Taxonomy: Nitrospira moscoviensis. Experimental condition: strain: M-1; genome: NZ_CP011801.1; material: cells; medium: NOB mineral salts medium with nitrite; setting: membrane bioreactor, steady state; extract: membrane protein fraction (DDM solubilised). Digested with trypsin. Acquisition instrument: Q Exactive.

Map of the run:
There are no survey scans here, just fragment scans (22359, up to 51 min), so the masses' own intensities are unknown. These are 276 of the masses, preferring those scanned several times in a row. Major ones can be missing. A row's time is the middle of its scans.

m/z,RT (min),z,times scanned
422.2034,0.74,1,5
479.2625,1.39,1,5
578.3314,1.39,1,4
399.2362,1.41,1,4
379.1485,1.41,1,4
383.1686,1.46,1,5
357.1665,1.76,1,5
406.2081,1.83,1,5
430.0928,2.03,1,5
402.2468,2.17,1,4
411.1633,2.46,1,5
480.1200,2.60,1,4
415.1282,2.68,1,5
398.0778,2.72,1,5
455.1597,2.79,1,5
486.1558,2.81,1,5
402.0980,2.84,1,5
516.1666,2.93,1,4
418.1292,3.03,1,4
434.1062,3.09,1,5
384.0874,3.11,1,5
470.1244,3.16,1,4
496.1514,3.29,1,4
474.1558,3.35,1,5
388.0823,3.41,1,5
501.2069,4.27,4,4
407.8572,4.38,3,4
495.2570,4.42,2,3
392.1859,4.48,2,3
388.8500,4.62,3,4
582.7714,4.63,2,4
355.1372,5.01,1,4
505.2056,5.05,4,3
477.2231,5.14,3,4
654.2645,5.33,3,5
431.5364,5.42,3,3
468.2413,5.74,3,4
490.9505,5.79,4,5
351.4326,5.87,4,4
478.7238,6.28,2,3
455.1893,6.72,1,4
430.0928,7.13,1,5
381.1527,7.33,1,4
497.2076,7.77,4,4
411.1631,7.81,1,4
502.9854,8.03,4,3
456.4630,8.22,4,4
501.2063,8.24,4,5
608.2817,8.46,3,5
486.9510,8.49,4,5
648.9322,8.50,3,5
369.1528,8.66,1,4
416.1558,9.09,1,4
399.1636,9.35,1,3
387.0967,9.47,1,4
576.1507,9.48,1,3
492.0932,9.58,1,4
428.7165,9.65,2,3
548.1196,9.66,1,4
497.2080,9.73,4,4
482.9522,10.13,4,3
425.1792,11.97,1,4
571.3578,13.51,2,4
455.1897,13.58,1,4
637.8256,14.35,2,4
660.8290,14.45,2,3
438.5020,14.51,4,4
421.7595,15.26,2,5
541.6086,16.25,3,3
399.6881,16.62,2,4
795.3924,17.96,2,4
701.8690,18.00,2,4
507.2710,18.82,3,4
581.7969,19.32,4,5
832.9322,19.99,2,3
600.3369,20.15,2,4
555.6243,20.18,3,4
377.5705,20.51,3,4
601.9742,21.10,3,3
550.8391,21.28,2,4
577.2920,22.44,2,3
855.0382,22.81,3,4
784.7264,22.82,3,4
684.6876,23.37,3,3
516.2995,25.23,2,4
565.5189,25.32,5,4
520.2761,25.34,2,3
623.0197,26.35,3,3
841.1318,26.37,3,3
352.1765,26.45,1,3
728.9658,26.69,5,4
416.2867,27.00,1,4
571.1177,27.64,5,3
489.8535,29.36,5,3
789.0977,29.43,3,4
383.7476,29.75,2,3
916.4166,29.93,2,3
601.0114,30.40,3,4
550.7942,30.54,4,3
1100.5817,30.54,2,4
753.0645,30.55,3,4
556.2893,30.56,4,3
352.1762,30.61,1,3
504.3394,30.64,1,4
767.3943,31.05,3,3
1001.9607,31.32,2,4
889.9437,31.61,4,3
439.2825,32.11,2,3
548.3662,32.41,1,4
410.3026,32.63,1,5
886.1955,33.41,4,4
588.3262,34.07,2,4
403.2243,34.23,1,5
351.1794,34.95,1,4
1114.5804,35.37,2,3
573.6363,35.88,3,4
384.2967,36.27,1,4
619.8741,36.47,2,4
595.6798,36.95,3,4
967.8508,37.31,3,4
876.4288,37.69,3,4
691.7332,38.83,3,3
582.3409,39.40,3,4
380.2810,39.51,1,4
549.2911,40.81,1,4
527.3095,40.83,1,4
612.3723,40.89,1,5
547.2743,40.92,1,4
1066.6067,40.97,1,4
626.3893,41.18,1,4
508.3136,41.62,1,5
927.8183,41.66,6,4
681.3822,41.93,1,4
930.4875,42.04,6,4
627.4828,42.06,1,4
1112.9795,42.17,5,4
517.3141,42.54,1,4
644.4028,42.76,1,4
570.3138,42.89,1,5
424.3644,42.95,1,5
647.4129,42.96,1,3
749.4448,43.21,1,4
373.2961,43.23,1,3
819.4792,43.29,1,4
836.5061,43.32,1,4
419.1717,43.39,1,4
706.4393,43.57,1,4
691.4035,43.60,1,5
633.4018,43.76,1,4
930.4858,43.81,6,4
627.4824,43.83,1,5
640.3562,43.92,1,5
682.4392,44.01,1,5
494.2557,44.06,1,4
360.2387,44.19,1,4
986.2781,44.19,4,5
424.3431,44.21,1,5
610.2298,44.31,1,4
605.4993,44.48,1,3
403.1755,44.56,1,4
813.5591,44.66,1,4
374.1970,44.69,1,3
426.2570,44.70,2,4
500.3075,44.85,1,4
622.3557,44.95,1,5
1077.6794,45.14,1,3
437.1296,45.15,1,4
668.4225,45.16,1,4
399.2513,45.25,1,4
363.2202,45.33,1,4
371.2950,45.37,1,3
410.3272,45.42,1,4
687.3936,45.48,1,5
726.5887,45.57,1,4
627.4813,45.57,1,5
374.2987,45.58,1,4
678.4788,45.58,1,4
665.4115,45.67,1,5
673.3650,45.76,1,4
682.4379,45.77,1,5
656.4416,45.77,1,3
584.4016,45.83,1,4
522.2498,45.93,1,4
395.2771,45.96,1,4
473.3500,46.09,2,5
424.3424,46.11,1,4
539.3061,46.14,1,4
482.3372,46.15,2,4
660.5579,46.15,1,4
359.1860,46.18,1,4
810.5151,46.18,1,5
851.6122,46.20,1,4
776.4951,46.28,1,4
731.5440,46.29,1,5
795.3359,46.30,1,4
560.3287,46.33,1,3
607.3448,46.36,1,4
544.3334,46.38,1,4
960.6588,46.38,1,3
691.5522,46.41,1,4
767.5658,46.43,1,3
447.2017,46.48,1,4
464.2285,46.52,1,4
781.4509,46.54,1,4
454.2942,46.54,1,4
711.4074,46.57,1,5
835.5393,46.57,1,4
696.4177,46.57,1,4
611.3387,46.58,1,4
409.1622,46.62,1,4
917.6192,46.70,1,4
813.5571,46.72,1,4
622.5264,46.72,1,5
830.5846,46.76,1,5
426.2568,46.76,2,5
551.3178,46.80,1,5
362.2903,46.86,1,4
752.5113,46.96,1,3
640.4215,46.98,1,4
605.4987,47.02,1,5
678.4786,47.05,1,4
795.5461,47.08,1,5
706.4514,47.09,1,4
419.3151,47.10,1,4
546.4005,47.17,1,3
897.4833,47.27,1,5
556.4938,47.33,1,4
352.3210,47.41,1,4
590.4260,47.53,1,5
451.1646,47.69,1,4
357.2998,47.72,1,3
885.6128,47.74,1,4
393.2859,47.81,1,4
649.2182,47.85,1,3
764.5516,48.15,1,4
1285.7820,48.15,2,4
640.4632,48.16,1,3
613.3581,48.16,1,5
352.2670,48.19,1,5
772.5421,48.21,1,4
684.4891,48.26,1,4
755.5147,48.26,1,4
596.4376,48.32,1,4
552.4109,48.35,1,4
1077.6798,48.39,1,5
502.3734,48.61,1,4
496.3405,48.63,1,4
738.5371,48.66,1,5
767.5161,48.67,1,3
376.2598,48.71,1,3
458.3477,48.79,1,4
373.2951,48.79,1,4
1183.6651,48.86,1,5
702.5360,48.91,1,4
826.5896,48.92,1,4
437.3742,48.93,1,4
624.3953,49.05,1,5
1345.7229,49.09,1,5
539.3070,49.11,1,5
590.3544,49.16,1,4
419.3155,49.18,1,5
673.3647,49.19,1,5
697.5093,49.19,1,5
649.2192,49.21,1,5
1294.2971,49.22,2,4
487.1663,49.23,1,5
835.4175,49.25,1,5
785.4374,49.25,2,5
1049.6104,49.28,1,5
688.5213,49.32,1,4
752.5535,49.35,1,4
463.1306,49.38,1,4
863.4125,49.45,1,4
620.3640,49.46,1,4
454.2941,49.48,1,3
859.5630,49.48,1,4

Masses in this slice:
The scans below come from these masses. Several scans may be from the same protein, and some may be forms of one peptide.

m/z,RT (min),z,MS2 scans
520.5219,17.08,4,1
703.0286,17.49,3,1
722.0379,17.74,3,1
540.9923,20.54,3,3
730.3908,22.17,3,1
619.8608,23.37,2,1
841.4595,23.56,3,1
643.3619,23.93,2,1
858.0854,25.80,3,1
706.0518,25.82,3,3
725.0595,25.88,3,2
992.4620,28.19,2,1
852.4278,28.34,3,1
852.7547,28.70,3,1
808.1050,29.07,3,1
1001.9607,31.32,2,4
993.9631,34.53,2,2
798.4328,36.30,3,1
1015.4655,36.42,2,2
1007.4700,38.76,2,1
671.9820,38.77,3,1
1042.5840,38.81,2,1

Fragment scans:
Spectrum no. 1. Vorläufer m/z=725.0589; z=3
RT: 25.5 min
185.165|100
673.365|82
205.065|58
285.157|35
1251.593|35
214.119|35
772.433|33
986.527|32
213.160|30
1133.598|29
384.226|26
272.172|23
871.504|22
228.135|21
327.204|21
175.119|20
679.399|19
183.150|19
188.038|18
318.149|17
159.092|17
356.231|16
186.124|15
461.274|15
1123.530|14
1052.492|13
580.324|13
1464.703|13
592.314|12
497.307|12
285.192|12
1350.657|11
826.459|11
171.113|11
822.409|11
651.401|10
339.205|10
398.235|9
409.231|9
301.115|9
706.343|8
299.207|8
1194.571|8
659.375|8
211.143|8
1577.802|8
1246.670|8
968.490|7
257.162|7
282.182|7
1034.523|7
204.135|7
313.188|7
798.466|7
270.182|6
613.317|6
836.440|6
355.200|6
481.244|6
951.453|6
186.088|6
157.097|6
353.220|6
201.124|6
Peak assignments:
m/z 185.17: a2
m/z 186.12: y1-H2O
m/z 204.14: y1
m/z 213.16: b2
m/z 214.12: VGG internal
m/z 228.14: GVA internal
m/z 270.18: b3
m/z 285.16: GGVA internal
m/z 299.21: a4
m/z 313.19: VGGV internal
m/z 327.20: b4
m/z 384.23: INVG internal
m/z 461.27: y3
m/z 497.31: b6
m/z 592.31: y4
m/z 822.41: y6
m/z 951.45: y7
m/z 1052.49: y8
m/z 1123.53: y9
m/z 1194.57: y10
m/z 1251.59: y11
m/z 1350.66: y12
m/z 1464.70: y13
m/z 1577.80: y14
Peptide candidates:
  IVGGVAVINVGAATETEMKEK[Carbamidomethyl]	uncertain, 60%
  IVGGVAVINVGAATETEMK[Carbamidomethyl]EK	outside chance, 10%
  anything else	outside chance, 30%
From: Chaperonin GroEL (groEL, A0A0K2G9S5), if the peptide is right

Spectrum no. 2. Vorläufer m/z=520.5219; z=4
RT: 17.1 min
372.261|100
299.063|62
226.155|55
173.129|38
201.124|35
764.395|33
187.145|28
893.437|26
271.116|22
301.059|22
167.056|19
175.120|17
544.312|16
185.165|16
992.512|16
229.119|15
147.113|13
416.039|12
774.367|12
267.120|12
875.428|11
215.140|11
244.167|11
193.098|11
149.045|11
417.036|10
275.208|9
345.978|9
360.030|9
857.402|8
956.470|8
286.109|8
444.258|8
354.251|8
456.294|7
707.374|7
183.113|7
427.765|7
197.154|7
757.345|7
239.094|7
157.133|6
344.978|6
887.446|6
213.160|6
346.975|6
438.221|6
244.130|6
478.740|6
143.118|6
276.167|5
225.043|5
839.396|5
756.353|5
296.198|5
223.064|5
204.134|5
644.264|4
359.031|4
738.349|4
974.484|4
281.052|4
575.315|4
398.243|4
Peak assignments:
m/z 147.11: y1
m/z 173.13: a2
m/z 183.11: b2-H2O
m/z 201.12: b2
m/z 275.21: y2
m/z 296.20: b3-H2O
m/z 354.25: y3-H2O
m/z 372.26: y3
m/z 438.22: y8-H2O^2
m/z 478.74: b9-H2O^2
m/z 544.31: y5
m/z 707.37: y6
m/z 764.40: y7
m/z 875.43: y8-H2O
m/z 893.44: y8
m/z 956.47: b9-H2O
m/z 974.48: b9
m/z 992.51: y9
Peptide candidates:
  VTIDKDNSTIVEGYGDPKK	secure, 99%
From: Chaperonin GroEL (groEL, A0A0K2G9S5)

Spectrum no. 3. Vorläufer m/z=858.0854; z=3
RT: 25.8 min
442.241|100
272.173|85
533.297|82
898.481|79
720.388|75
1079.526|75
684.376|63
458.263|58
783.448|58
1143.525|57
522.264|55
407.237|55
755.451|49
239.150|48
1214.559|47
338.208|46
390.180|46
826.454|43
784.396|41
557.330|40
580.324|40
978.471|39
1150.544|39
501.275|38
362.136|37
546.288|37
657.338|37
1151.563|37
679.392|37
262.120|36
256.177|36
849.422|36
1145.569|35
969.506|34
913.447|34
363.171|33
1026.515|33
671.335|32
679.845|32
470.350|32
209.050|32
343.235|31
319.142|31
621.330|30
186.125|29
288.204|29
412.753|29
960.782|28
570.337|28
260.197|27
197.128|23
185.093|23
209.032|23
Peak assignments:
m/z 239.15: b2-NH3
m/z 256.18: b2
m/z 260.20: y2
m/z 262.12: FN internal
m/z 319.14: GFN internal
m/z 343.24: y3-CH4SO
m/z 362.14: VDM[Oxidation] internal
m/z 390.18: AGFN internal
m/z 407.24: y3
m/z 442.24: b4
m/z 458.26: y4-CH4SO
m/z 522.26: y4
m/z 557.33: y5-CH4SO
m/z 570.34: b5
m/z 621.33: y5
m/z 671.34: b13-NH3^2
m/z 679.85: b13^2
m/z 684.38: b6
m/z 755.45: a7
m/z 783.45: b7
m/z 784.40: y6
m/z 898.48: b8
m/z 913.45: y7
m/z 969.51: b9
m/z 1079.53: y9-CH4SO
m/z 1143.53: y9
m/z 1150.54: y21-NH3^2
m/z 1214.56: y10
Peptide candidates:
  VRADKNVN[Deamidated]AGFNAATEEYVDM[Oxidation]IK	probable, 95%
From: Chaperonin GroEL (groEL, A0A0K2G9S5)

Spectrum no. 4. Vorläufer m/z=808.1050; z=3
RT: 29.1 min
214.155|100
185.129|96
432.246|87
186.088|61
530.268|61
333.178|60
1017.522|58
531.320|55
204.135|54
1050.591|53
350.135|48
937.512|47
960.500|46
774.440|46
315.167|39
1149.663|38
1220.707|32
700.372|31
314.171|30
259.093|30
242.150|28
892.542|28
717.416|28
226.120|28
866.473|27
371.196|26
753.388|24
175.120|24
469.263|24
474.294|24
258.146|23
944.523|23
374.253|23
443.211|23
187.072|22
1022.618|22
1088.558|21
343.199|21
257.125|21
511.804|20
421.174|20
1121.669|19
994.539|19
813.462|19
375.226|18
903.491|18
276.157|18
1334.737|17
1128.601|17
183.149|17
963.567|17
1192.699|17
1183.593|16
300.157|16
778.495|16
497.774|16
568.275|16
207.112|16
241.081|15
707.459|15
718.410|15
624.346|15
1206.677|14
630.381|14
Peak assignments:
m/z 185.13: b2
m/z 186.09: AN internal
m/z 187.07: GE internal
m/z 204.14: y1
m/z 214.16: QI-CO internal
m/z 241.08: EE-H2O internal
m/z 242.15: QI internal
m/z 257.13: ANA internal
m/z 259.09: EE internal
m/z 314.17: b3
m/z 315.17: y2-H2O
m/z 333.18: y2
m/z 343.20: GSVV internal
m/z 432.25: y3
m/z 443.21: b4
m/z 469.26: b8^2
m/z 531.32: y4
m/z 630.38: y5
m/z 707.46: PIRQIV internal
m/z 717.42: y6
m/z 774.44: y7
m/z 903.49: y8
m/z 937.51: b8
m/z 960.50: y9
m/z 1017.52: y10
m/z 1050.59: b9
m/z 1088.56: y11
m/z 1121.67: a10
m/z 1149.66: b10
m/z 1220.71: b11
m/z 1334.74: b12
Peptide candidates:
  ALEEPIRQIVANAGGEGSVVVEK[Carbamidomethyl]	favoured, 65%
  ALEEPIRQIVANAGGEGSVVVE[Carbamidomethyl]K	outside chance, 5%
  anything else	outside chance, 30%
From: Chaperonin GroEL (groEL, A0A0K2G9S5), if the peptide is right

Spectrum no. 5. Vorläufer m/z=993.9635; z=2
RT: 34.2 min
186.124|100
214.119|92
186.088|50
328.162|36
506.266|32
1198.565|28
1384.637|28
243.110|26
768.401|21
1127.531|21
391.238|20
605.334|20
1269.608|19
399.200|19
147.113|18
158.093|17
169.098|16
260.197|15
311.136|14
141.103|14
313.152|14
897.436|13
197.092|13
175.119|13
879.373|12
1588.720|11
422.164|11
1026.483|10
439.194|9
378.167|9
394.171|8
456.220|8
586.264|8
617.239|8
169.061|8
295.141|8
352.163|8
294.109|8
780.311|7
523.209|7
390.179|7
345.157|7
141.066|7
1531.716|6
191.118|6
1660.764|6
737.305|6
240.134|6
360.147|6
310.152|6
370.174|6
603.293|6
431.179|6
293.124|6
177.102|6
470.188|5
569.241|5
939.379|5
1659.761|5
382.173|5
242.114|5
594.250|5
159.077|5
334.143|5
Peak assignments:
m/z 147.11: y1
m/z 158.09: NA-CO internal
m/z 186.09: NA internal
m/z 186.12: a2
m/z 197.09: b2-NH3
m/z 214.12: b2
m/z 243.11: NAG internal
m/z 260.20: y2
m/z 310.15: b3-H2O
m/z 311.14: b3-NH3
m/z 328.16: b3
m/z 334.14: FN[Deamidated]A internal
m/z 378.17: YVD internal
m/z 382.17: b4-NH3
m/z 390.18: NAGF internal
m/z 391.24: y3
m/z 399.20: b4
m/z 431.18: ATEE internal
m/z 439.19: b5-NH3
m/z 456.22: b5
m/z 506.27: y4
m/z 586.26: b6-NH3
m/z 603.29: b6
m/z 605.33: y5
m/z 768.40: y6
m/z 897.44: y7
m/z 1026.48: y8
m/z 1127.53: y9
m/z 1198.57: y10
m/z 1269.61: y11
m/z 1384.64: y12
m/z 1531.72: y13
m/z 1588.72: y14
m/z 1659.76: y15
m/z 1660.76: y15 isotope
Peptide candidates:
  NVNAGFN[Deamidated]AATEEYVDMIK	secure, 99%
From: Chaperonin GroEL (groEL, A0A0K2G9S5)

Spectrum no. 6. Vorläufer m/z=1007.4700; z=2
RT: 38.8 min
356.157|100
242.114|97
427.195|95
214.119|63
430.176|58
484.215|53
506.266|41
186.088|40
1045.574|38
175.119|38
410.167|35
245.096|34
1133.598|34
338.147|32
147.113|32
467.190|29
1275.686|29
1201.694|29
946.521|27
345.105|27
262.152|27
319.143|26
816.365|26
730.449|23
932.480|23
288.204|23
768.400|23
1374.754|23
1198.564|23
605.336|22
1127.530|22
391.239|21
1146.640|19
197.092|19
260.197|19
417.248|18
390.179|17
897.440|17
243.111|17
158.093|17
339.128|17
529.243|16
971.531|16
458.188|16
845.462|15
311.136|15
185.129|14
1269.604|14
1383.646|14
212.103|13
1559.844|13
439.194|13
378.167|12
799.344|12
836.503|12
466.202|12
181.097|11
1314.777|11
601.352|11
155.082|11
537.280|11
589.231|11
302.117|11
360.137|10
Peak assignments:
m/z 147.11: y1
m/z 158.09: NA-CO internal
m/z 186.09: NA internal
m/z 214.12: a2
m/z 242.11: b2
m/z 243.11: NAG internal
m/z 260.20: y2
m/z 319.14: GFN internal
m/z 338.15: b3-H2O
m/z 339.13: b3-NH3
m/z 356.16: b3
m/z 378.17: YVD internal
m/z 390.18: NAGF internal
m/z 391.24: y3
m/z 410.17: b4-NH3
m/z 427.20: b4
m/z 466.20: b5-H2O
m/z 467.19: b5-NH3
m/z 484.22: b5
m/z 506.27: y4
m/z 605.34: y5
m/z 768.40: y6
m/z 799.34: b8-NH3
m/z 816.37: b8
m/z 897.44: y7
m/z 1127.53: y9
m/z 1198.56: y10
m/z 1269.60: y11
m/z 1383.65: y12
Peptide candidates:
  [Formyl]-NVNAGFNAATEEYVDMIK	outside chance, 30%
  anything else	favoured, 70%
From: Chaperonin GroEL (groEL, A0A0K2G9S5), if the peptide is right

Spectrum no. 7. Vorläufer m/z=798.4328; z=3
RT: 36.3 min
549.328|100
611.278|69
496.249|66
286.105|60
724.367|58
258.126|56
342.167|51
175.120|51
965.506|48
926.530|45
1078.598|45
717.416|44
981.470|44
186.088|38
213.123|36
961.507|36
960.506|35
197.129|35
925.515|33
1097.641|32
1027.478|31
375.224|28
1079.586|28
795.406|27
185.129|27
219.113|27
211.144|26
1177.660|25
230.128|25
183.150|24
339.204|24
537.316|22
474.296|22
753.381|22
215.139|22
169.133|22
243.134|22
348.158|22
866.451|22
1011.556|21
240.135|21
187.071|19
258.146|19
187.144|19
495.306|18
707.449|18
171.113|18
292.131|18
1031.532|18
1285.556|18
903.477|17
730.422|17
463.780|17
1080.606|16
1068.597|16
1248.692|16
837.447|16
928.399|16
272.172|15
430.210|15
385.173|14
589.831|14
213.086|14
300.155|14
Peak assignments:
m/z 185.13: a2
m/z 186.09: AGG internal
m/z 213.12: b2
m/z 258.15: y2-H2O
m/z 342.17: b3
m/z 375.22: y3
m/z 474.30: y4
m/z 495.31: PIRQ internal
m/z 717.42: y7
m/z 837.45: b7
m/z 903.48: y9
m/z 960.51: y10
m/z 961.51: y10 isotope
m/z 965.51: b8
m/z 1031.53: y11
m/z 1078.60: b9
m/z 1177.66: b10
m/z 1248.69: b11
Peptide candidates:
  [Formyl]-ALEEPIRQIVANAGGEGSVVVEK	favoured, 75%
  anything else	outside chance, 25%
From: Chaperonin GroEL (groEL, A0A0K2G9S5), if the peptide is right

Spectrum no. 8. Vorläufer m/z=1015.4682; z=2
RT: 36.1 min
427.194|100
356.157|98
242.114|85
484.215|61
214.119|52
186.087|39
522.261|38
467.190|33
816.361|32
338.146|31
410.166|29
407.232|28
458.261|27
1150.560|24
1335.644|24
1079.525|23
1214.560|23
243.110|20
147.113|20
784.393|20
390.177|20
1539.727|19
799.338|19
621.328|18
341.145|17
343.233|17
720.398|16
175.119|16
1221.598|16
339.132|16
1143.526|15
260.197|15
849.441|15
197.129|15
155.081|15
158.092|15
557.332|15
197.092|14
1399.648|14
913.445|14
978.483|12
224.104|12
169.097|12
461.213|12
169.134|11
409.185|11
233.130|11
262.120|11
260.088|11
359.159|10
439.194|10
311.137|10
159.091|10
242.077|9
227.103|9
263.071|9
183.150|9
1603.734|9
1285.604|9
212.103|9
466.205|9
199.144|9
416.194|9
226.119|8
Peak assignments:
m/z 147.11: y1
m/z 158.09: NA-CO internal
m/z 186.09: NA internal
m/z 214.12: a2
m/z 224.10: b2-H2O
m/z 242.11: b2
m/z 243.11: NAG internal
m/z 260.20: y2
m/z 262.12: FN internal
m/z 263.07: DM[Oxidation] internal
m/z 338.15: b3-H2O
m/z 339.13: b3-NH3
m/z 343.23: y3-CH4SO
m/z 356.16: b3
m/z 390.18: NAGF internal
m/z 407.23: y3
m/z 409.19: b4-H2O
m/z 410.17: b4-NH3
m/z 427.19: b4
m/z 458.26: y4-CH4SO
m/z 466.21: b5-H2O
m/z 467.19: b5-NH3
m/z 484.22: b5
m/z 522.26: y4
m/z 557.33: y5-CH4SO
m/z 621.33: y5
m/z 720.40: y6-CH4SO
m/z 784.39: y6
m/z 799.34: b8-NH3
m/z 816.36: b8
m/z 849.44: y7-CH4SO
m/z 978.48: y8-CH4SO
m/z 1079.53: y9-CH4SO
m/z 1143.53: y9
m/z 1150.56: y10-CH4SO
m/z 1214.56: y10
m/z 1221.60: y11-CH4SO
m/z 1285.60: y11
m/z 1335.64: y12-CH4SO
m/z 1399.65: y12
m/z 1539.73: y14-CH4SO
m/z 1603.73: y14
Peptide candidates:
  [Formyl]-NVNAGFNAATEEYVDM[Oxidation]IK	outside chance, 25%
  anything else	favoured, 75%
From: Chaperonin GroEL (groEL, A0A0K2G9S5), if the peptide is right

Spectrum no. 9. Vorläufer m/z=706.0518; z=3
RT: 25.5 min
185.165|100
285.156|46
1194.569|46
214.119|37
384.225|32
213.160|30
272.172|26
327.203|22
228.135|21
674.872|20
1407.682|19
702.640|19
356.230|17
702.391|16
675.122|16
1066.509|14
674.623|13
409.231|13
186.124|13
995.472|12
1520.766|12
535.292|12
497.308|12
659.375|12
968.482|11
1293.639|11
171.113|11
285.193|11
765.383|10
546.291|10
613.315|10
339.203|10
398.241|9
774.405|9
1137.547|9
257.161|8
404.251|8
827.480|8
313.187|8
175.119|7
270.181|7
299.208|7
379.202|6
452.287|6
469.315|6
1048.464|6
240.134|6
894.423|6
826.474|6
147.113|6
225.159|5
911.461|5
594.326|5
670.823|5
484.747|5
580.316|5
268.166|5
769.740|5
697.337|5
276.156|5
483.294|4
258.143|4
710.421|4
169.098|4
Peak assignments:
m/z 147.11: y1
m/z 171.11: VA internal
m/z 185.17: a2
m/z 186.12: NV-CO internal
m/z 213.16: b2
m/z 214.12: NV internal
m/z 228.14: IN internal
m/z 258.14: y2-H2O
m/z 270.18: b3
m/z 276.16: y2
m/z 285.16: GGVA internal
m/z 299.21: a4
m/z 313.19: VGGV internal
m/z 327.20: b4
m/z 384.23: INVG internal
m/z 398.24: AVIN internal
m/z 404.25: y3
m/z 469.32: a6
m/z 497.31: b6
m/z 535.29: y4
m/z 765.38: y6
m/z 894.42: y7
m/z 995.47: y8
m/z 1066.51: y9
m/z 1137.55: y10
m/z 1194.57: y11
m/z 1293.64: y12
m/z 1407.68: y13
m/z 1520.77: y14
Peptide candidates:
  IVGGVAVINVGAATETEMKEK	secure, 99%
From: Chaperonin GroEL (groEL, A0A0K2G9S5)

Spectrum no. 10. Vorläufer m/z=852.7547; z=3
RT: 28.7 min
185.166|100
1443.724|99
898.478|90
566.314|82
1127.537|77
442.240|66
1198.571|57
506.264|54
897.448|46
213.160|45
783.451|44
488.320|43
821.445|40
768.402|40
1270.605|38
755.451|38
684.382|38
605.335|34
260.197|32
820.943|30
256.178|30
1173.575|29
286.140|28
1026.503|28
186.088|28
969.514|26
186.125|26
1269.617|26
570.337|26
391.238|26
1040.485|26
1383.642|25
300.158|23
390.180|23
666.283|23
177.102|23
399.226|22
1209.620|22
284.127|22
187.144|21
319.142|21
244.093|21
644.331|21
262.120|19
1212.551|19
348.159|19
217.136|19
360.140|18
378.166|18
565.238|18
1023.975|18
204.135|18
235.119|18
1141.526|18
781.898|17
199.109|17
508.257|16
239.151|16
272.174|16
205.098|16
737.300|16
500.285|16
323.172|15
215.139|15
Against scan 3, the neutral mass is about 15.99 Da lighter. The peaks in common include that scan's b2, b4, b5, b6, b7, b8, b9 and y2. Moved by the same mass: that scan's y3 to 391.24, y4 to 506.26, y5 to 605.34, y6 to 768.40, y7 to 897.45.
Peak assignments:
m/z 177.10: GF-CO internal
m/z 186.09: NA internal
m/z 205.10: GF internal
m/z 239.15: b2-NH3
m/z 244.09: N[Deamidated]AG internal
m/z 256.18: b2
m/z 260.20: y2
m/z 262.12: FN internal
m/z 286.14: VN[Deamidated]A internal
m/z 319.14: GFN internal
m/z 360.14: TEE internal
m/z 378.17: YVD internal
m/z 390.18: AGFN internal
m/z 391.24: y3
m/z 442.24: b4
m/z 506.26: y4
m/z 570.34: b5
m/z 605.34: y5
m/z 644.33: b12^2
m/z 684.38: b6
m/z 755.45: a7
m/z 768.40: y6
m/z 783.45: b7
m/z 897.45: y7
m/z 898.48: b8
m/z 969.51: b9
m/z 1127.54: y9
m/z 1198.57: y10
m/z 1269.62: y11
m/z 1270.61: b12-NH3
m/z 1383.64: y12
Peptide candidates:
  VRADKNVN[Deamidated]AGFNAATEEYVDMIK	secure, 99%
From: Chaperonin GroEL (groEL, A0A0K2G9S5)

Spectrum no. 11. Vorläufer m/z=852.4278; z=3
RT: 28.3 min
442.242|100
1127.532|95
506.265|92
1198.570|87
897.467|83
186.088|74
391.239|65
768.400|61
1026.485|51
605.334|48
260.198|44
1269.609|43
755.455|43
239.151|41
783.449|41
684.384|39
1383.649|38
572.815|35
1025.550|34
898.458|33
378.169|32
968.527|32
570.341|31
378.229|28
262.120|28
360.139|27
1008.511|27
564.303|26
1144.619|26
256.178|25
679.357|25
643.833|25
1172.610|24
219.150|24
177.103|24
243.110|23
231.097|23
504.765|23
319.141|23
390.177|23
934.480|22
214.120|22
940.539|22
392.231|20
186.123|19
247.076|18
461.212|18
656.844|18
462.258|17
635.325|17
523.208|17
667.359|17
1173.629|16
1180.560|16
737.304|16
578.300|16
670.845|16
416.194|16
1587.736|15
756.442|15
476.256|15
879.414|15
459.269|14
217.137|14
Against scan 10, this peptide measures about 0.98 Da lighter. Recurring here: that scan's y3, y4, y5, y6, y9, y10, y11 and y12. Moved by the same mass, divided by the ion's charge: that scan's b9 to 968.53, b12^2 to 643.83.
Peak assignments:
m/z 186.09: NA internal
m/z 186.12: NV-CO internal
m/z 214.12: NV internal
m/z 231.10: TE internal
m/z 239.15: b2-NH3
m/z 243.11: NAG internal
m/z 247.08: DM internal
m/z 256.18: b2
m/z 260.20: y2
m/z 262.12: FN internal
m/z 319.14: GFN internal
m/z 360.14: TEE internal
m/z 378.17: YVD internal
m/z 390.18: NAGF internal
m/z 391.24: y3
m/z 392.23: b7^2
m/z 442.24: b4
m/z 476.26: b9-NH3^2
m/z 504.77: b10-NH3^2
m/z 506.27: y4
m/z 523.21: TEEY internal
m/z 570.34: b5
m/z 578.30: b11-NH3^2
m/z 605.33: y5
m/z 635.33: b12-NH3^2
m/z 643.83: b12^2
m/z 667.36: b6-NH3
m/z 670.85: b13-NH3^2
m/z 679.36: b13^2
m/z 684.38: b6
m/z 755.46: a7
m/z 768.40: y6
m/z 783.45: b7
m/z 940.54: a9
m/z 968.53: b9
m/z 1025.55: b10
m/z 1026.49: y8
m/z 1127.53: y9
m/z 1144.62: a11
m/z 1172.61: b11
m/z 1180.56: y10-H2O
m/z 1198.57: y10
m/z 1269.61: y11
m/z 1383.65: y12
m/z 1587.74: y14
Peptide candidates:
  VRADKNVNAGFNAATEEYVDMIK	secure, 99%
From: Chaperonin GroEL (groEL, A0A0K2G9S5)

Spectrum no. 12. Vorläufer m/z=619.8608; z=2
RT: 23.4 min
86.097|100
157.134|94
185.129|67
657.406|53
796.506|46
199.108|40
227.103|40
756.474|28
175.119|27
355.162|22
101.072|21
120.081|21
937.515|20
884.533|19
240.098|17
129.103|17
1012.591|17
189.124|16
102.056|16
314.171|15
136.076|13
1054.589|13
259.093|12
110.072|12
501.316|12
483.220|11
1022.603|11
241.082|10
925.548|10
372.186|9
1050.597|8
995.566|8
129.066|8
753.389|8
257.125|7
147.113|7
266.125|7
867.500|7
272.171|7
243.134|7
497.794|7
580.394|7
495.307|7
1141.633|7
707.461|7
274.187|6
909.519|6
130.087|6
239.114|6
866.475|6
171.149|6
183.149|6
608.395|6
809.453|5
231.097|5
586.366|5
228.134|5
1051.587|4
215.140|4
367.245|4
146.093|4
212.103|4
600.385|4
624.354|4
Peak assignments:
m/z 86.10: imm(L/I)
m/z 101.07: imm(Q)
m/z 102.06: imm(E)
m/z 157.13: a2
m/z 185.13: b2
m/z 189.12: y2
m/z 314.17: b3
m/z 367.25: PIR internal
m/z 495.31: PIRQ internal
m/z 586.37: y5
m/z 707.46: PIRQIV internal
m/z 796.51: y7
m/z 809.45: b7
m/z 909.52: a8
m/z 925.55: y8
m/z 937.52: b8
m/z 1022.60: a9
m/z 1050.60: b9
m/z 1054.59: y9
Peptide candidates:
  ALEEPIRQIVA	secure, 99%
From: Chaperonin GroEL (groEL, A0A0K2G9S5)

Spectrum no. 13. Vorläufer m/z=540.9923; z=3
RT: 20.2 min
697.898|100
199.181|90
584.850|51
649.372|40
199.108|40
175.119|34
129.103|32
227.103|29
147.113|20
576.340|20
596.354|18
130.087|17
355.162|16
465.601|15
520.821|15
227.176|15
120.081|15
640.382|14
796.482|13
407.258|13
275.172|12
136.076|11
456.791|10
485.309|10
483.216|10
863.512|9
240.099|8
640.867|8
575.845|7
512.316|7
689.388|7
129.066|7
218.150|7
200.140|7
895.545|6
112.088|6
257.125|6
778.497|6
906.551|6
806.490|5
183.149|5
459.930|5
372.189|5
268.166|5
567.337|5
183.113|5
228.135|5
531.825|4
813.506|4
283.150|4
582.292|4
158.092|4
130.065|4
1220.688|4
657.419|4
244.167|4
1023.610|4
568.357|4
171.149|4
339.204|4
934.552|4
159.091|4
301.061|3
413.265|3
Peak assignments:
m/z 112.09: imm(R-NH3)
m/z 158.09: y1-NH3
m/z 175.12: y1
m/z 199.11: PE-CO internal
m/z 199.18: a2
m/z 200.14: QV-CO internal
m/z 227.10: PE internal
m/z 227.18: b2
m/z 228.14: QV internal
m/z 257.13: QQ internal
m/z 355.16: PEQ internal
m/z 407.26: y7^2
m/z 413.27: y3-NH3
m/z 456.79: y8^2
m/z 465.60: y12^3
m/z 520.82: y9^2
m/z 576.34: y10-NH3^2
m/z 582.29: PEQQV internal
m/z 584.85: y10^2
m/z 649.37: y11^2
m/z 657.42: y5
m/z 689.39: y12-NH3^2
m/z 697.90: y12^2
m/z 796.48: y7-NH3
m/z 813.51: y7
m/z 895.55: y8-NH3
m/z 1023.61: y9-NH3
Peptide candidates:
  LIPEQQVGVNIVRR	secure, 99%
From: Chaperonin GroEL (groEL, A0A0K2G9S5)

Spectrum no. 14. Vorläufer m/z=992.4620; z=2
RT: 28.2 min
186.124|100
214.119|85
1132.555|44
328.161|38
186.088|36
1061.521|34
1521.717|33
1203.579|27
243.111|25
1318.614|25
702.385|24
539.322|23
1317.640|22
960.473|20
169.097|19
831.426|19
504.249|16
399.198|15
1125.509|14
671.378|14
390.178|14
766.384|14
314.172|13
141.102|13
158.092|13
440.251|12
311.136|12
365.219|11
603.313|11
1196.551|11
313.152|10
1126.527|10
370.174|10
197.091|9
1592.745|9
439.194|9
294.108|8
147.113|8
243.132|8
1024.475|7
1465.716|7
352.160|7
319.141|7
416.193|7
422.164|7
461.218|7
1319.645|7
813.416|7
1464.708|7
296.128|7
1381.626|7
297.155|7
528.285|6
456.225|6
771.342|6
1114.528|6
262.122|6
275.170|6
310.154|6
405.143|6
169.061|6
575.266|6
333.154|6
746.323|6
Against scan 5, this peptide measures about 3.00 Da lighter. Recurring here: that scan's b2, b3, b4, b5 and y1.
Peak assignments:
m/z 147.11: y1
m/z 186.12: a2
m/z 197.09: b2-NH3
m/z 214.12: b2
m/z 243.11: NAG internal
m/z 310.15: b3-H2O
m/z 311.14: b3-NH3
m/z 319.14: GFN internal
m/z 328.16: b3
m/z 333.15: FNA internal
m/z 390.18: NAGF internal
m/z 399.20: b4
m/z 439.19: b5-NH3
m/z 440.25: y4-CH4SO
m/z 456.23: b5
m/z 504.25: y4
m/z 539.32: y5-CH4SO
m/z 603.31: y5
m/z 702.39: y6-CH4SO
m/z 766.38: y6
m/z 771.34: b8-NH3
m/z 831.43: y7-CH4SO
m/z 960.47: y8-CH4SO
m/z 1024.48: y8
m/z 1061.52: y9-CH4SO
m/z 1125.51: y9
m/z 1132.56: y10-CH4SO
m/z 1196.55: y10
m/z 1317.64: y12-CH4SO
m/z 1381.63: b13
m/z 1464.71: y13-CH4SO
m/z 1465.72: y13-CH4SO isotope
m/z 1521.72: y14-CH4SO
Peptide candidates:
  NVNAGFNAATEEYVD[Dehydrated]M[Oxidation]IK	probable, 90%
From: Chaperonin GroEL (groEL, A0A0K2G9S5)

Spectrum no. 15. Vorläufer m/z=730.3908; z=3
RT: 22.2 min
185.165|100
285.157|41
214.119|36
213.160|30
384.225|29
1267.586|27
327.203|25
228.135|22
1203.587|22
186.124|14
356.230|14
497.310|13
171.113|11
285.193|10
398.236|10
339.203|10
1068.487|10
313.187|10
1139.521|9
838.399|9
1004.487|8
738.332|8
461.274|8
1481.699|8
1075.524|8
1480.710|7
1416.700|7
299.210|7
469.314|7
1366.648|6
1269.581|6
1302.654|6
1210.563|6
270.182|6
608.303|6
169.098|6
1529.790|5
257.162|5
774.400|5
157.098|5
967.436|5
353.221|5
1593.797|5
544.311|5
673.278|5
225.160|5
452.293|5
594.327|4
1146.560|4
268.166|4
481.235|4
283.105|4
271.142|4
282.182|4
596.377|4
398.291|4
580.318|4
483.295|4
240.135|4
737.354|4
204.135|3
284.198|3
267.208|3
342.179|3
Relative to scan 9, this peptide measures about 73.02 Da heavier. Shared peaks include that scan's b2, b3, b4 and b6. Moved by the same mass: scan 9's y4 to 608.30, y6 to 838.40, y7 to 967.44, y8 to 1068.49, y9 to 1139.52.
Peak assignments:
m/z 157.10: VG internal
m/z 171.11: VA internal
m/z 185.17: a2
m/z 186.12: y1-H2O
m/z 204.14: y1
m/z 213.16: b2
m/z 214.12: NV internal
m/z 228.14: IN internal
m/z 270.18: b3
m/z 271.14: NVG internal
m/z 284.20: AVI internal
m/z 285.16: GGVA internal
m/z 299.21: a4
m/z 313.19: VGGV internal
m/z 327.20: b4
m/z 342.18: NVGA internal
m/z 384.23: INVG internal
m/z 461.27: y3
m/z 469.31: a6
m/z 497.31: b6
m/z 544.31: y4-CH4SO
m/z 596.38: b7
m/z 608.30: y4
m/z 737.35: y5
m/z 774.40: y6-CH4SO
m/z 838.40: y6
m/z 967.44: y7
m/z 1004.49: y8-CH4SO
m/z 1068.49: y8
m/z 1075.52: y9-CH4SO
m/z 1139.52: y9
m/z 1146.56: y10-CH4SO
m/z 1203.59: y11-CH4SO
m/z 1210.56: y10
m/z 1267.59: y11
m/z 1302.65: y12-CH4SO
m/z 1366.65: y12
m/z 1416.70: y13-CH4SO
m/z 1480.71: y13
m/z 1529.79: y14-CH4SO
m/z 1593.80: y14
Peptide candidates:
  IVGGVAVINVGAATETEM[Oxidation]KEK[Carbamidomethyl]	uncertain, 55%
  IVGGVAVINVGAATETEM[Oxidation]K[Carbamidomethyl]EK	outside chance, 15%
  anything else	outside chance, 30%
From: Chaperonin GroEL (groEL, A0A0K2G9S5), if the peptide is right

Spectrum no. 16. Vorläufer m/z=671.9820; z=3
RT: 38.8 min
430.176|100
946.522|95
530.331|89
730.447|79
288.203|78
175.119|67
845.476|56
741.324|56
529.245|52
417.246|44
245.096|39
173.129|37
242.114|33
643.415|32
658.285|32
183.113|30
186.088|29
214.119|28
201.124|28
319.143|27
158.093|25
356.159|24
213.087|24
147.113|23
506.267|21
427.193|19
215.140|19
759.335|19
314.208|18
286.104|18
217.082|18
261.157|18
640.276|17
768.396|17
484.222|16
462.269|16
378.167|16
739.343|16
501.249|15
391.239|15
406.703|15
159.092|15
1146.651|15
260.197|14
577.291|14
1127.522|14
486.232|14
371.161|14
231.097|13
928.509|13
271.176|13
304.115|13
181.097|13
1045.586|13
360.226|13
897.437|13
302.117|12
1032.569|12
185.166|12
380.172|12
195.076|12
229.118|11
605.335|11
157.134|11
Peak assignments:
m/z 147.11: y1
m/z 214.12: a2
m/z 242.11: b2
m/z 260.20: y2
m/z 356.16: b3
m/z 391.24: y3
m/z 427.19: b4
m/z 484.22: b5
m/z 506.27: y4
m/z 605.34: y5
m/z 768.40: y6
m/z 897.44: y7
m/z 1127.52: y9
Peptide candidates:
  [Formyl]-NVNAGFNAATEEYVDMIK	uncertain, 40%
  anything else	uncertain, 60%
From: Chaperonin GroEL (groEL, A0A0K2G9S5), if the peptide is right

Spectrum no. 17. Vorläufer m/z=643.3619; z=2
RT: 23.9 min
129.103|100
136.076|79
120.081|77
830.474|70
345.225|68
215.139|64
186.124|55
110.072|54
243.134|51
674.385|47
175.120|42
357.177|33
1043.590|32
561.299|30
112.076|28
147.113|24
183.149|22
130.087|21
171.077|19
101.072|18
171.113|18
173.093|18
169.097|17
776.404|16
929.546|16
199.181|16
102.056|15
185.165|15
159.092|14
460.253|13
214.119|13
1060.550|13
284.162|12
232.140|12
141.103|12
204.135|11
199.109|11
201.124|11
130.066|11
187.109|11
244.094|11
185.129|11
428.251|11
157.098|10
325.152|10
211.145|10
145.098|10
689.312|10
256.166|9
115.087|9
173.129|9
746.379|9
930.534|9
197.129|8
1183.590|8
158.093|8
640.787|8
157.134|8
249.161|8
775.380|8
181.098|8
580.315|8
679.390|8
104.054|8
Peak assignments:
m/z 102.06: imm(E)
m/z 158.09: y1-NH3
m/z 175.12: y1
m/z 215.14: a2
m/z 232.14: y2
m/z 243.13: b2
m/z 345.23: y3
m/z 357.18: b3
m/z 460.25: y4
m/z 561.30: y5
m/z 674.39: y6
m/z 830.47: y7
m/z 929.55: y8
m/z 1043.59: y9
Peptide candidates:
  LENVK[Formyl]LTDLGR	probable, 90%
From: Chaperonin GroEL (groEL, A0A0K2G9S5)

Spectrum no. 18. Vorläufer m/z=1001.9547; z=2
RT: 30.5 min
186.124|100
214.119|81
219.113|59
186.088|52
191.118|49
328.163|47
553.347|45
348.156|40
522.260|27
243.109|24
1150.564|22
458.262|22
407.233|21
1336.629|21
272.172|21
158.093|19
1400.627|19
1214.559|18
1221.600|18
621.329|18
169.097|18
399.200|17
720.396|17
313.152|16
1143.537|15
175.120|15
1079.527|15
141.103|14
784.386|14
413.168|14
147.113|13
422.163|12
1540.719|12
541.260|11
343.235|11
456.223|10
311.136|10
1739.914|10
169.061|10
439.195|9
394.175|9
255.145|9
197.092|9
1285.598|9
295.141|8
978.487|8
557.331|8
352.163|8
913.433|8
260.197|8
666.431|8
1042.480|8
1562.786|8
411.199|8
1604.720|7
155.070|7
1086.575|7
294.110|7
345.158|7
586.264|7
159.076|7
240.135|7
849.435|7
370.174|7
Against scan 5, the neutral mass is about 15.98 Da heavier. Recurring here: that scan's b2, b3, b4, b5, y1 and y2. Shifted by that mass: scan 5's y4 to 522.26, y5 to 621.33, y6 to 784.39, y7 to 913.43, y8 to 1042.48.
Peak assignments:
m/z 147.11: y1
m/z 158.09: NA-CO internal
m/z 186.09: NA internal
m/z 186.12: a2
m/z 197.09: b2-NH3
m/z 214.12: b2
m/z 243.11: NAG internal
m/z 260.20: y2
m/z 311.14: b3-NH3
m/z 328.16: b3
m/z 343.24: y3-CH4SO
m/z 399.20: b4
m/z 407.23: y3
m/z 439.20: b5-NH3
m/z 456.22: b5
m/z 458.26: y4-CH4SO
m/z 522.26: y4
m/z 557.33: y5-CH4SO
m/z 586.26: b6-NH3
m/z 621.33: y5
m/z 720.40: y6-CH4SO
m/z 784.39: y6
m/z 849.44: y7-CH4SO
m/z 913.43: y7
m/z 1042.48: y8
m/z 1079.53: y9-CH4SO
m/z 1143.54: y9
m/z 1150.56: y10-CH4SO
m/z 1214.56: y10
m/z 1221.60: y11-CH4SO
m/z 1285.60: y11
m/z 1336.63: y12-CH4SO
m/z 1400.63: y12
m/z 1540.72: y14-CH4SO
m/z 1604.72: y14
Peptide candidates:
  NVNAGFN[Deamidated]AATEEYVDM[Oxidation]IK	secure, 99%
From: Chaperonin GroEL (groEL, A0A0K2G9S5)

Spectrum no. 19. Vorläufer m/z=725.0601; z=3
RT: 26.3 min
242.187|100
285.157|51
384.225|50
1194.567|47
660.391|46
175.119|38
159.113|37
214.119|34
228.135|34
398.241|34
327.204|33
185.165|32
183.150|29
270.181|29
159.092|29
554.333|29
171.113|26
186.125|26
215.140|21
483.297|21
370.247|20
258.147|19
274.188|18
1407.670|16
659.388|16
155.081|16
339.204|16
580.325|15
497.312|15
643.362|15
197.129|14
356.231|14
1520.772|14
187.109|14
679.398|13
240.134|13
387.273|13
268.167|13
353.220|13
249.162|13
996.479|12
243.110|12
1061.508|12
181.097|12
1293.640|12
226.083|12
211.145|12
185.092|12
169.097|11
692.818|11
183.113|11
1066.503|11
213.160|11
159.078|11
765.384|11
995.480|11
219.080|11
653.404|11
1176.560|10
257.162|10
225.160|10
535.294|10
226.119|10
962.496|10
Against scan 9, the neutral mass is about 57.02 Da heavier. Shared peaks include scan 9's y4, y6, y8, y9, y11, y12, y13 and y14. Shifted by that mass: that scan's b2 to 270.18, b3 to 327.20, b4 to 384.23, b6 to 554.33.
Peak assignments:
m/z 171.11: b1
m/z 214.12: VGG internal
m/z 228.14: GVA internal
m/z 242.19: a2
m/z 258.15: y2-H2O
m/z 270.18: b2
m/z 285.16: GGVA internal
m/z 327.20: b3
m/z 356.23: a4
m/z 384.23: b4
m/z 398.24: AVIN internal
m/z 483.30: b5
m/z 535.29: y4
m/z 554.33: b6
m/z 653.40: b7
m/z 765.38: y6
m/z 995.48: y8
m/z 996.48: y8 isotope
m/z 1066.50: y9
m/z 1176.56: y11-H2O
m/z 1194.57: y11
m/z 1293.64: y12
m/z 1407.67: y13
m/z 1520.77: y14
Peptide candidates:
  [Carbamidomethyl]-IVGGVAVINVGAATETEMKEK	probable, 90%
From: Chaperonin GroEL (groEL, A0A0K2G9S5)

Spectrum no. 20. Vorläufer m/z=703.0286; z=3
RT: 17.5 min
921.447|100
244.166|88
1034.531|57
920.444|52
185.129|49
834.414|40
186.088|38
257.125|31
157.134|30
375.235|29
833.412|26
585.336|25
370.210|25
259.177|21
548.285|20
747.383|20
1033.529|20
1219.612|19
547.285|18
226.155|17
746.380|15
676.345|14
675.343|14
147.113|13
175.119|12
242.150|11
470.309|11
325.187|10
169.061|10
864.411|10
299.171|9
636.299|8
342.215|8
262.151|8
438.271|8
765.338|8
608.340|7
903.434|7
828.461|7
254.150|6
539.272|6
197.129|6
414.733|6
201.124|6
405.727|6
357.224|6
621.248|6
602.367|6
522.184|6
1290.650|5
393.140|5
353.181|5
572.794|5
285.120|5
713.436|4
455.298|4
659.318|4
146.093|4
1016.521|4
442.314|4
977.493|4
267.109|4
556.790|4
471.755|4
Peak assignments:
m/z 147.11: y1
m/z 226.16: y2-H2O
m/z 244.17: y2
m/z 357.22: b3
m/z 405.73: b7-H2O^2
m/z 414.73: b7^2
m/z 442.31: a4
m/z 470.31: b4
m/z 471.76: b8^2
m/z 556.79: b10-H2O^2
m/z 585.34: b5
m/z 636.30: y6
m/z 713.44: b6
m/z 765.34: y7
m/z 828.46: b7
m/z 864.41: y8
m/z 977.49: y9
Peptide candidates:
  RVTIDKDNSTIVEGYGDPK	secure, 99%
From: Chaperonin GroEL (groEL, A0A0K2G9S5)
Probably mixed in: LAGQLSSAQGDLSR, charge 2, m/z 701.87; its peaks: y1 175.12, b2 185.13, b3 242.15, y2 262.15, b4 370.21, y3 375.24, y5 547.29, y6 675.34, y7 746.38, y8 833.41, y9 920.44, y10 1033.53

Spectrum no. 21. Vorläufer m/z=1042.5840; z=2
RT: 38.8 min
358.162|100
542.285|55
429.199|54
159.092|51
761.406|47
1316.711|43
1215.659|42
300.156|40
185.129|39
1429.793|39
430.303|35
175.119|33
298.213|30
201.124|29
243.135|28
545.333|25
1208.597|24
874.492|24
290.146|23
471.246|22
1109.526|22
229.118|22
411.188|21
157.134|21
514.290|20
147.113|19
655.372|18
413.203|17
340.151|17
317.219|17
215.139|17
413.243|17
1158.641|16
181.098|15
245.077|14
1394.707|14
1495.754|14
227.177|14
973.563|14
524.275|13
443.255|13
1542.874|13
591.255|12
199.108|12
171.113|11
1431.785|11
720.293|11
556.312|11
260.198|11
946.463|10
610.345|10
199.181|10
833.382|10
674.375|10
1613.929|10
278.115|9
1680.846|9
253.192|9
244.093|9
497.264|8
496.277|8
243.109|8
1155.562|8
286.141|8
Peak assignments:
m/z 147.11: y1
m/z 157.13: IA-CO internal
m/z 171.11: LG internal
m/z 185.13: IA internal
m/z 199.18: IL-CO internal
m/z 201.12: IS internal
m/z 215.14: a2
m/z 227.18: IL internal
m/z 229.12: DI internal
m/z 243.11: GGQ internal
m/z 243.14: b2
m/z 245.08: ED internal
m/z 260.20: y2
m/z 286.14: DLG internal
m/z 298.21: IAI internal
m/z 300.16: DIA internal
m/z 317.22: y3
m/z 340.15: b3-H2O
m/z 358.16: b3
m/z 413.24: DIAI internal
m/z 429.20: EDIA internal
m/z 430.30: y4
m/z 443.26: a4
m/z 471.25: b4
m/z 514.29: a5
m/z 524.28: b5-H2O
m/z 542.29: b5
m/z 545.33: y5
m/z 655.37: b6
m/z 674.38: y6
m/z 761.41: y7
m/z 874.49: y8
m/z 973.56: y9
m/z 1158.64: y11
m/z 1215.66: y12
m/z 1316.71: y13
m/z 1429.79: y14
m/z 1542.87: y15
m/z 1613.93: y16
Peptide candidates:
  LEDIAILTGGQVISEDLGIK	secure, 99%
From: Chaperonin GroEL (groEL, A0A0K2G9S5)

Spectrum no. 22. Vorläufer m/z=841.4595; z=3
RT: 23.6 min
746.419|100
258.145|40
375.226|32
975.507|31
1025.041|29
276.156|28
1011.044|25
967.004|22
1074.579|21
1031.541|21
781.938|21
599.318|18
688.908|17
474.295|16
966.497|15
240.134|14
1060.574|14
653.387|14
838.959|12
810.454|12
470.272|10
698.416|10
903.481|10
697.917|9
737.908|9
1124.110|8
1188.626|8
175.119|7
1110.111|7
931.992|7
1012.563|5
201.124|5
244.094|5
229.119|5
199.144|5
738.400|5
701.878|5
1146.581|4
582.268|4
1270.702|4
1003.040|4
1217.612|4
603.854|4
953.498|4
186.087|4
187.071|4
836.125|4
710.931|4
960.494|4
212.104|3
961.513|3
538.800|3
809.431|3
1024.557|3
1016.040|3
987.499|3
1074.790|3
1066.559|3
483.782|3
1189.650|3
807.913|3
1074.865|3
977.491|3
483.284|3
Peak assignments:
m/z 186.09: AGG internal
m/z 187.07: AN[Deamidated] internal
m/z 199.14: VV internal
m/z 201.12: VE-CO internal
m/z 229.12: VE internal
m/z 244.09: N[Deamidated]AG internal
m/z 258.15: y2-H2O
m/z 276.16: y2
m/z 375.23: y3
m/z 470.27: b4
m/z 474.30: y4
m/z 483.28: b8^2
m/z 483.78: b8^2 isotope
m/z 538.80: b9-NH3^2
m/z 599.32: b5
m/z 603.85: b10^2
m/z 653.39: b11^2
m/z 688.91: b12^2
m/z 737.91: b13-NH3^2
m/z 746.42: b13^2
m/z 781.94: b14^2
m/z 810.45: b15^2
m/z 838.96: b16^2
m/z 903.48: y9
m/z 931.99: b18^2
m/z 960.49: y10
m/z 966.50: b19-H2O^2
m/z 967.00: b19-NH3^2
m/z 975.51: b19^2
m/z 1016.04: b20-H2O^2
m/z 1025.04: b20^2
m/z 1031.54: y11
m/z 1074.58: b21^2
m/z 1124.11: b22^2
m/z 1146.58: y12
m/z 1188.63: b23^2
m/z 1217.61: y13
Peptide candidates:
  RALEEPIRQIVAN[Deamidated]AGGEGSVVVEK	secure, 99%
From: Chaperonin GroEL (groEL, A0A0K2G9S5)

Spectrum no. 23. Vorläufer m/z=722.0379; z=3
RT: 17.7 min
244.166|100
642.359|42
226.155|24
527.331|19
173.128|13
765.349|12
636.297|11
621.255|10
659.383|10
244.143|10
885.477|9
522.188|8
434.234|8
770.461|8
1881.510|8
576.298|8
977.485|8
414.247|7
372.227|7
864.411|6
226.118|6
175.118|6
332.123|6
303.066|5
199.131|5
Against scan 20, this peptide measures about 57.03 Da heavier. Shared peaks include scan 20's y2, y6, y7, y8 and y9. Shifted by that mass: that scan's b3 to 414.25, b4 to 527.33, b5 to 642.36, b6 to 770.46, b7 to 885.48.
Peak assignments:
m/z 226.16: y2-H2O
m/z 244.17: y2
m/z 414.25: b3
m/z 434.23: b7-H2O^2
m/z 527.33: b4
m/z 636.30: y6
m/z 642.36: b5
m/z 765.35: y7
m/z 770.46: b6
m/z 864.41: y8
m/z 885.48: b7
m/z 977.49: y9
Peptide candidates:
  [Carbamidomethyl]-RVTIDKDNSTIVEGYGDPK	favoured, 75%
  anything else	outside chance, 25%
From: Chaperonin GroEL (groEL, A0A0K2G9S5), if the peptide is right

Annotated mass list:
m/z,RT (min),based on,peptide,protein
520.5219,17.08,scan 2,VTIDKDNSTIVEGYGDPKK,groEL
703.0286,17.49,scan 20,RVTIDKDNSTIVEGYGDPK,groEL
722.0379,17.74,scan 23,[Carbamidomethyl]-RVTIDKDNSTIVEGYGDPK (uncertain),"groEL, if the peptide is right"
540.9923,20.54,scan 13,LIPEQQVGVNIVRR,groEL
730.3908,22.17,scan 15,IVGGVAVINVGAATETEM[Oxidation]KEK[Carbamidomethyl] (uncertain),"groEL, if the peptide is right"
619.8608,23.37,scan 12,ALEEPIRQIVA,groEL
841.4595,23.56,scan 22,RALEEPIRQIVAN[Deamidated]AGGEGSVVVEK,groEL
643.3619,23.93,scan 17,LENVK[Formyl]LTDLGR,groEL
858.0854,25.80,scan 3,VRADKNVN[Deamidated]AGFNAATEEYVDM[Oxidation]IK,groEL
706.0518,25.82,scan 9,IVGGVAVINVGAATETEMKEK,groEL
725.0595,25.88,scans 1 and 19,[Carbamidomethyl]-IVGGVAVINVGAATETEMKEK,groEL
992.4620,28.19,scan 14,NVNAGFNAATEEYVD[Dehydrated]M[Oxidation]IK,groEL
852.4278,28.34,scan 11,VRADKNVNAGFNAATEEYVDMIK,groEL
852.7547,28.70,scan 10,VRADKNVN[Deamidated]AGFNAATEEYVDMIK,groEL
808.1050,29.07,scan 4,ALEEPIRQIVANAGGEGSVVVEK[Carbamidomethyl] (uncertain),"groEL, if the peptide is right"
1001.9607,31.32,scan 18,NVNAGFN[Deamidated]AATEEYVDM[Oxidation]IK,groEL
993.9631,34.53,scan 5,NVNAGFN[Deamidated]AATEEYVDMIK,groEL
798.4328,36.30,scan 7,[Formyl]-ALEEPIRQIVANAGGEGSVVVEK (uncertain),"groEL, if the peptide is right"
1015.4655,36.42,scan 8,[Formyl]-NVNAGFNAATEEYVDM[Oxidation]IK (only a guess),"groEL, if the peptide is right"
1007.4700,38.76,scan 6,[Formyl]-NVNAGFNAATEEYVDMIK (only a guess),"groEL, if the peptide is right"
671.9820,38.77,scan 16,[Formyl]-NVNAGFNAATEEYVDMIK (only a guess),"groEL, if the peptide is right"
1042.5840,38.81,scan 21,LEDIAILTGGQVISEDLGIK,groEL

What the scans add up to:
- Scans 2, 3, 5, 9, 10, 11, 12, 13, 14, 17, 18, 19, 20, 21 and 22: 10 peptides of Chaperonin GroEL (groEL, A0A0K2G9S5). These scans cover residues 288-318, 321-340, 371-391 and 430-489 of its 545 residues. Scans 1, 4, 6, 7, 8, 15, 16 and 23 may belong here too.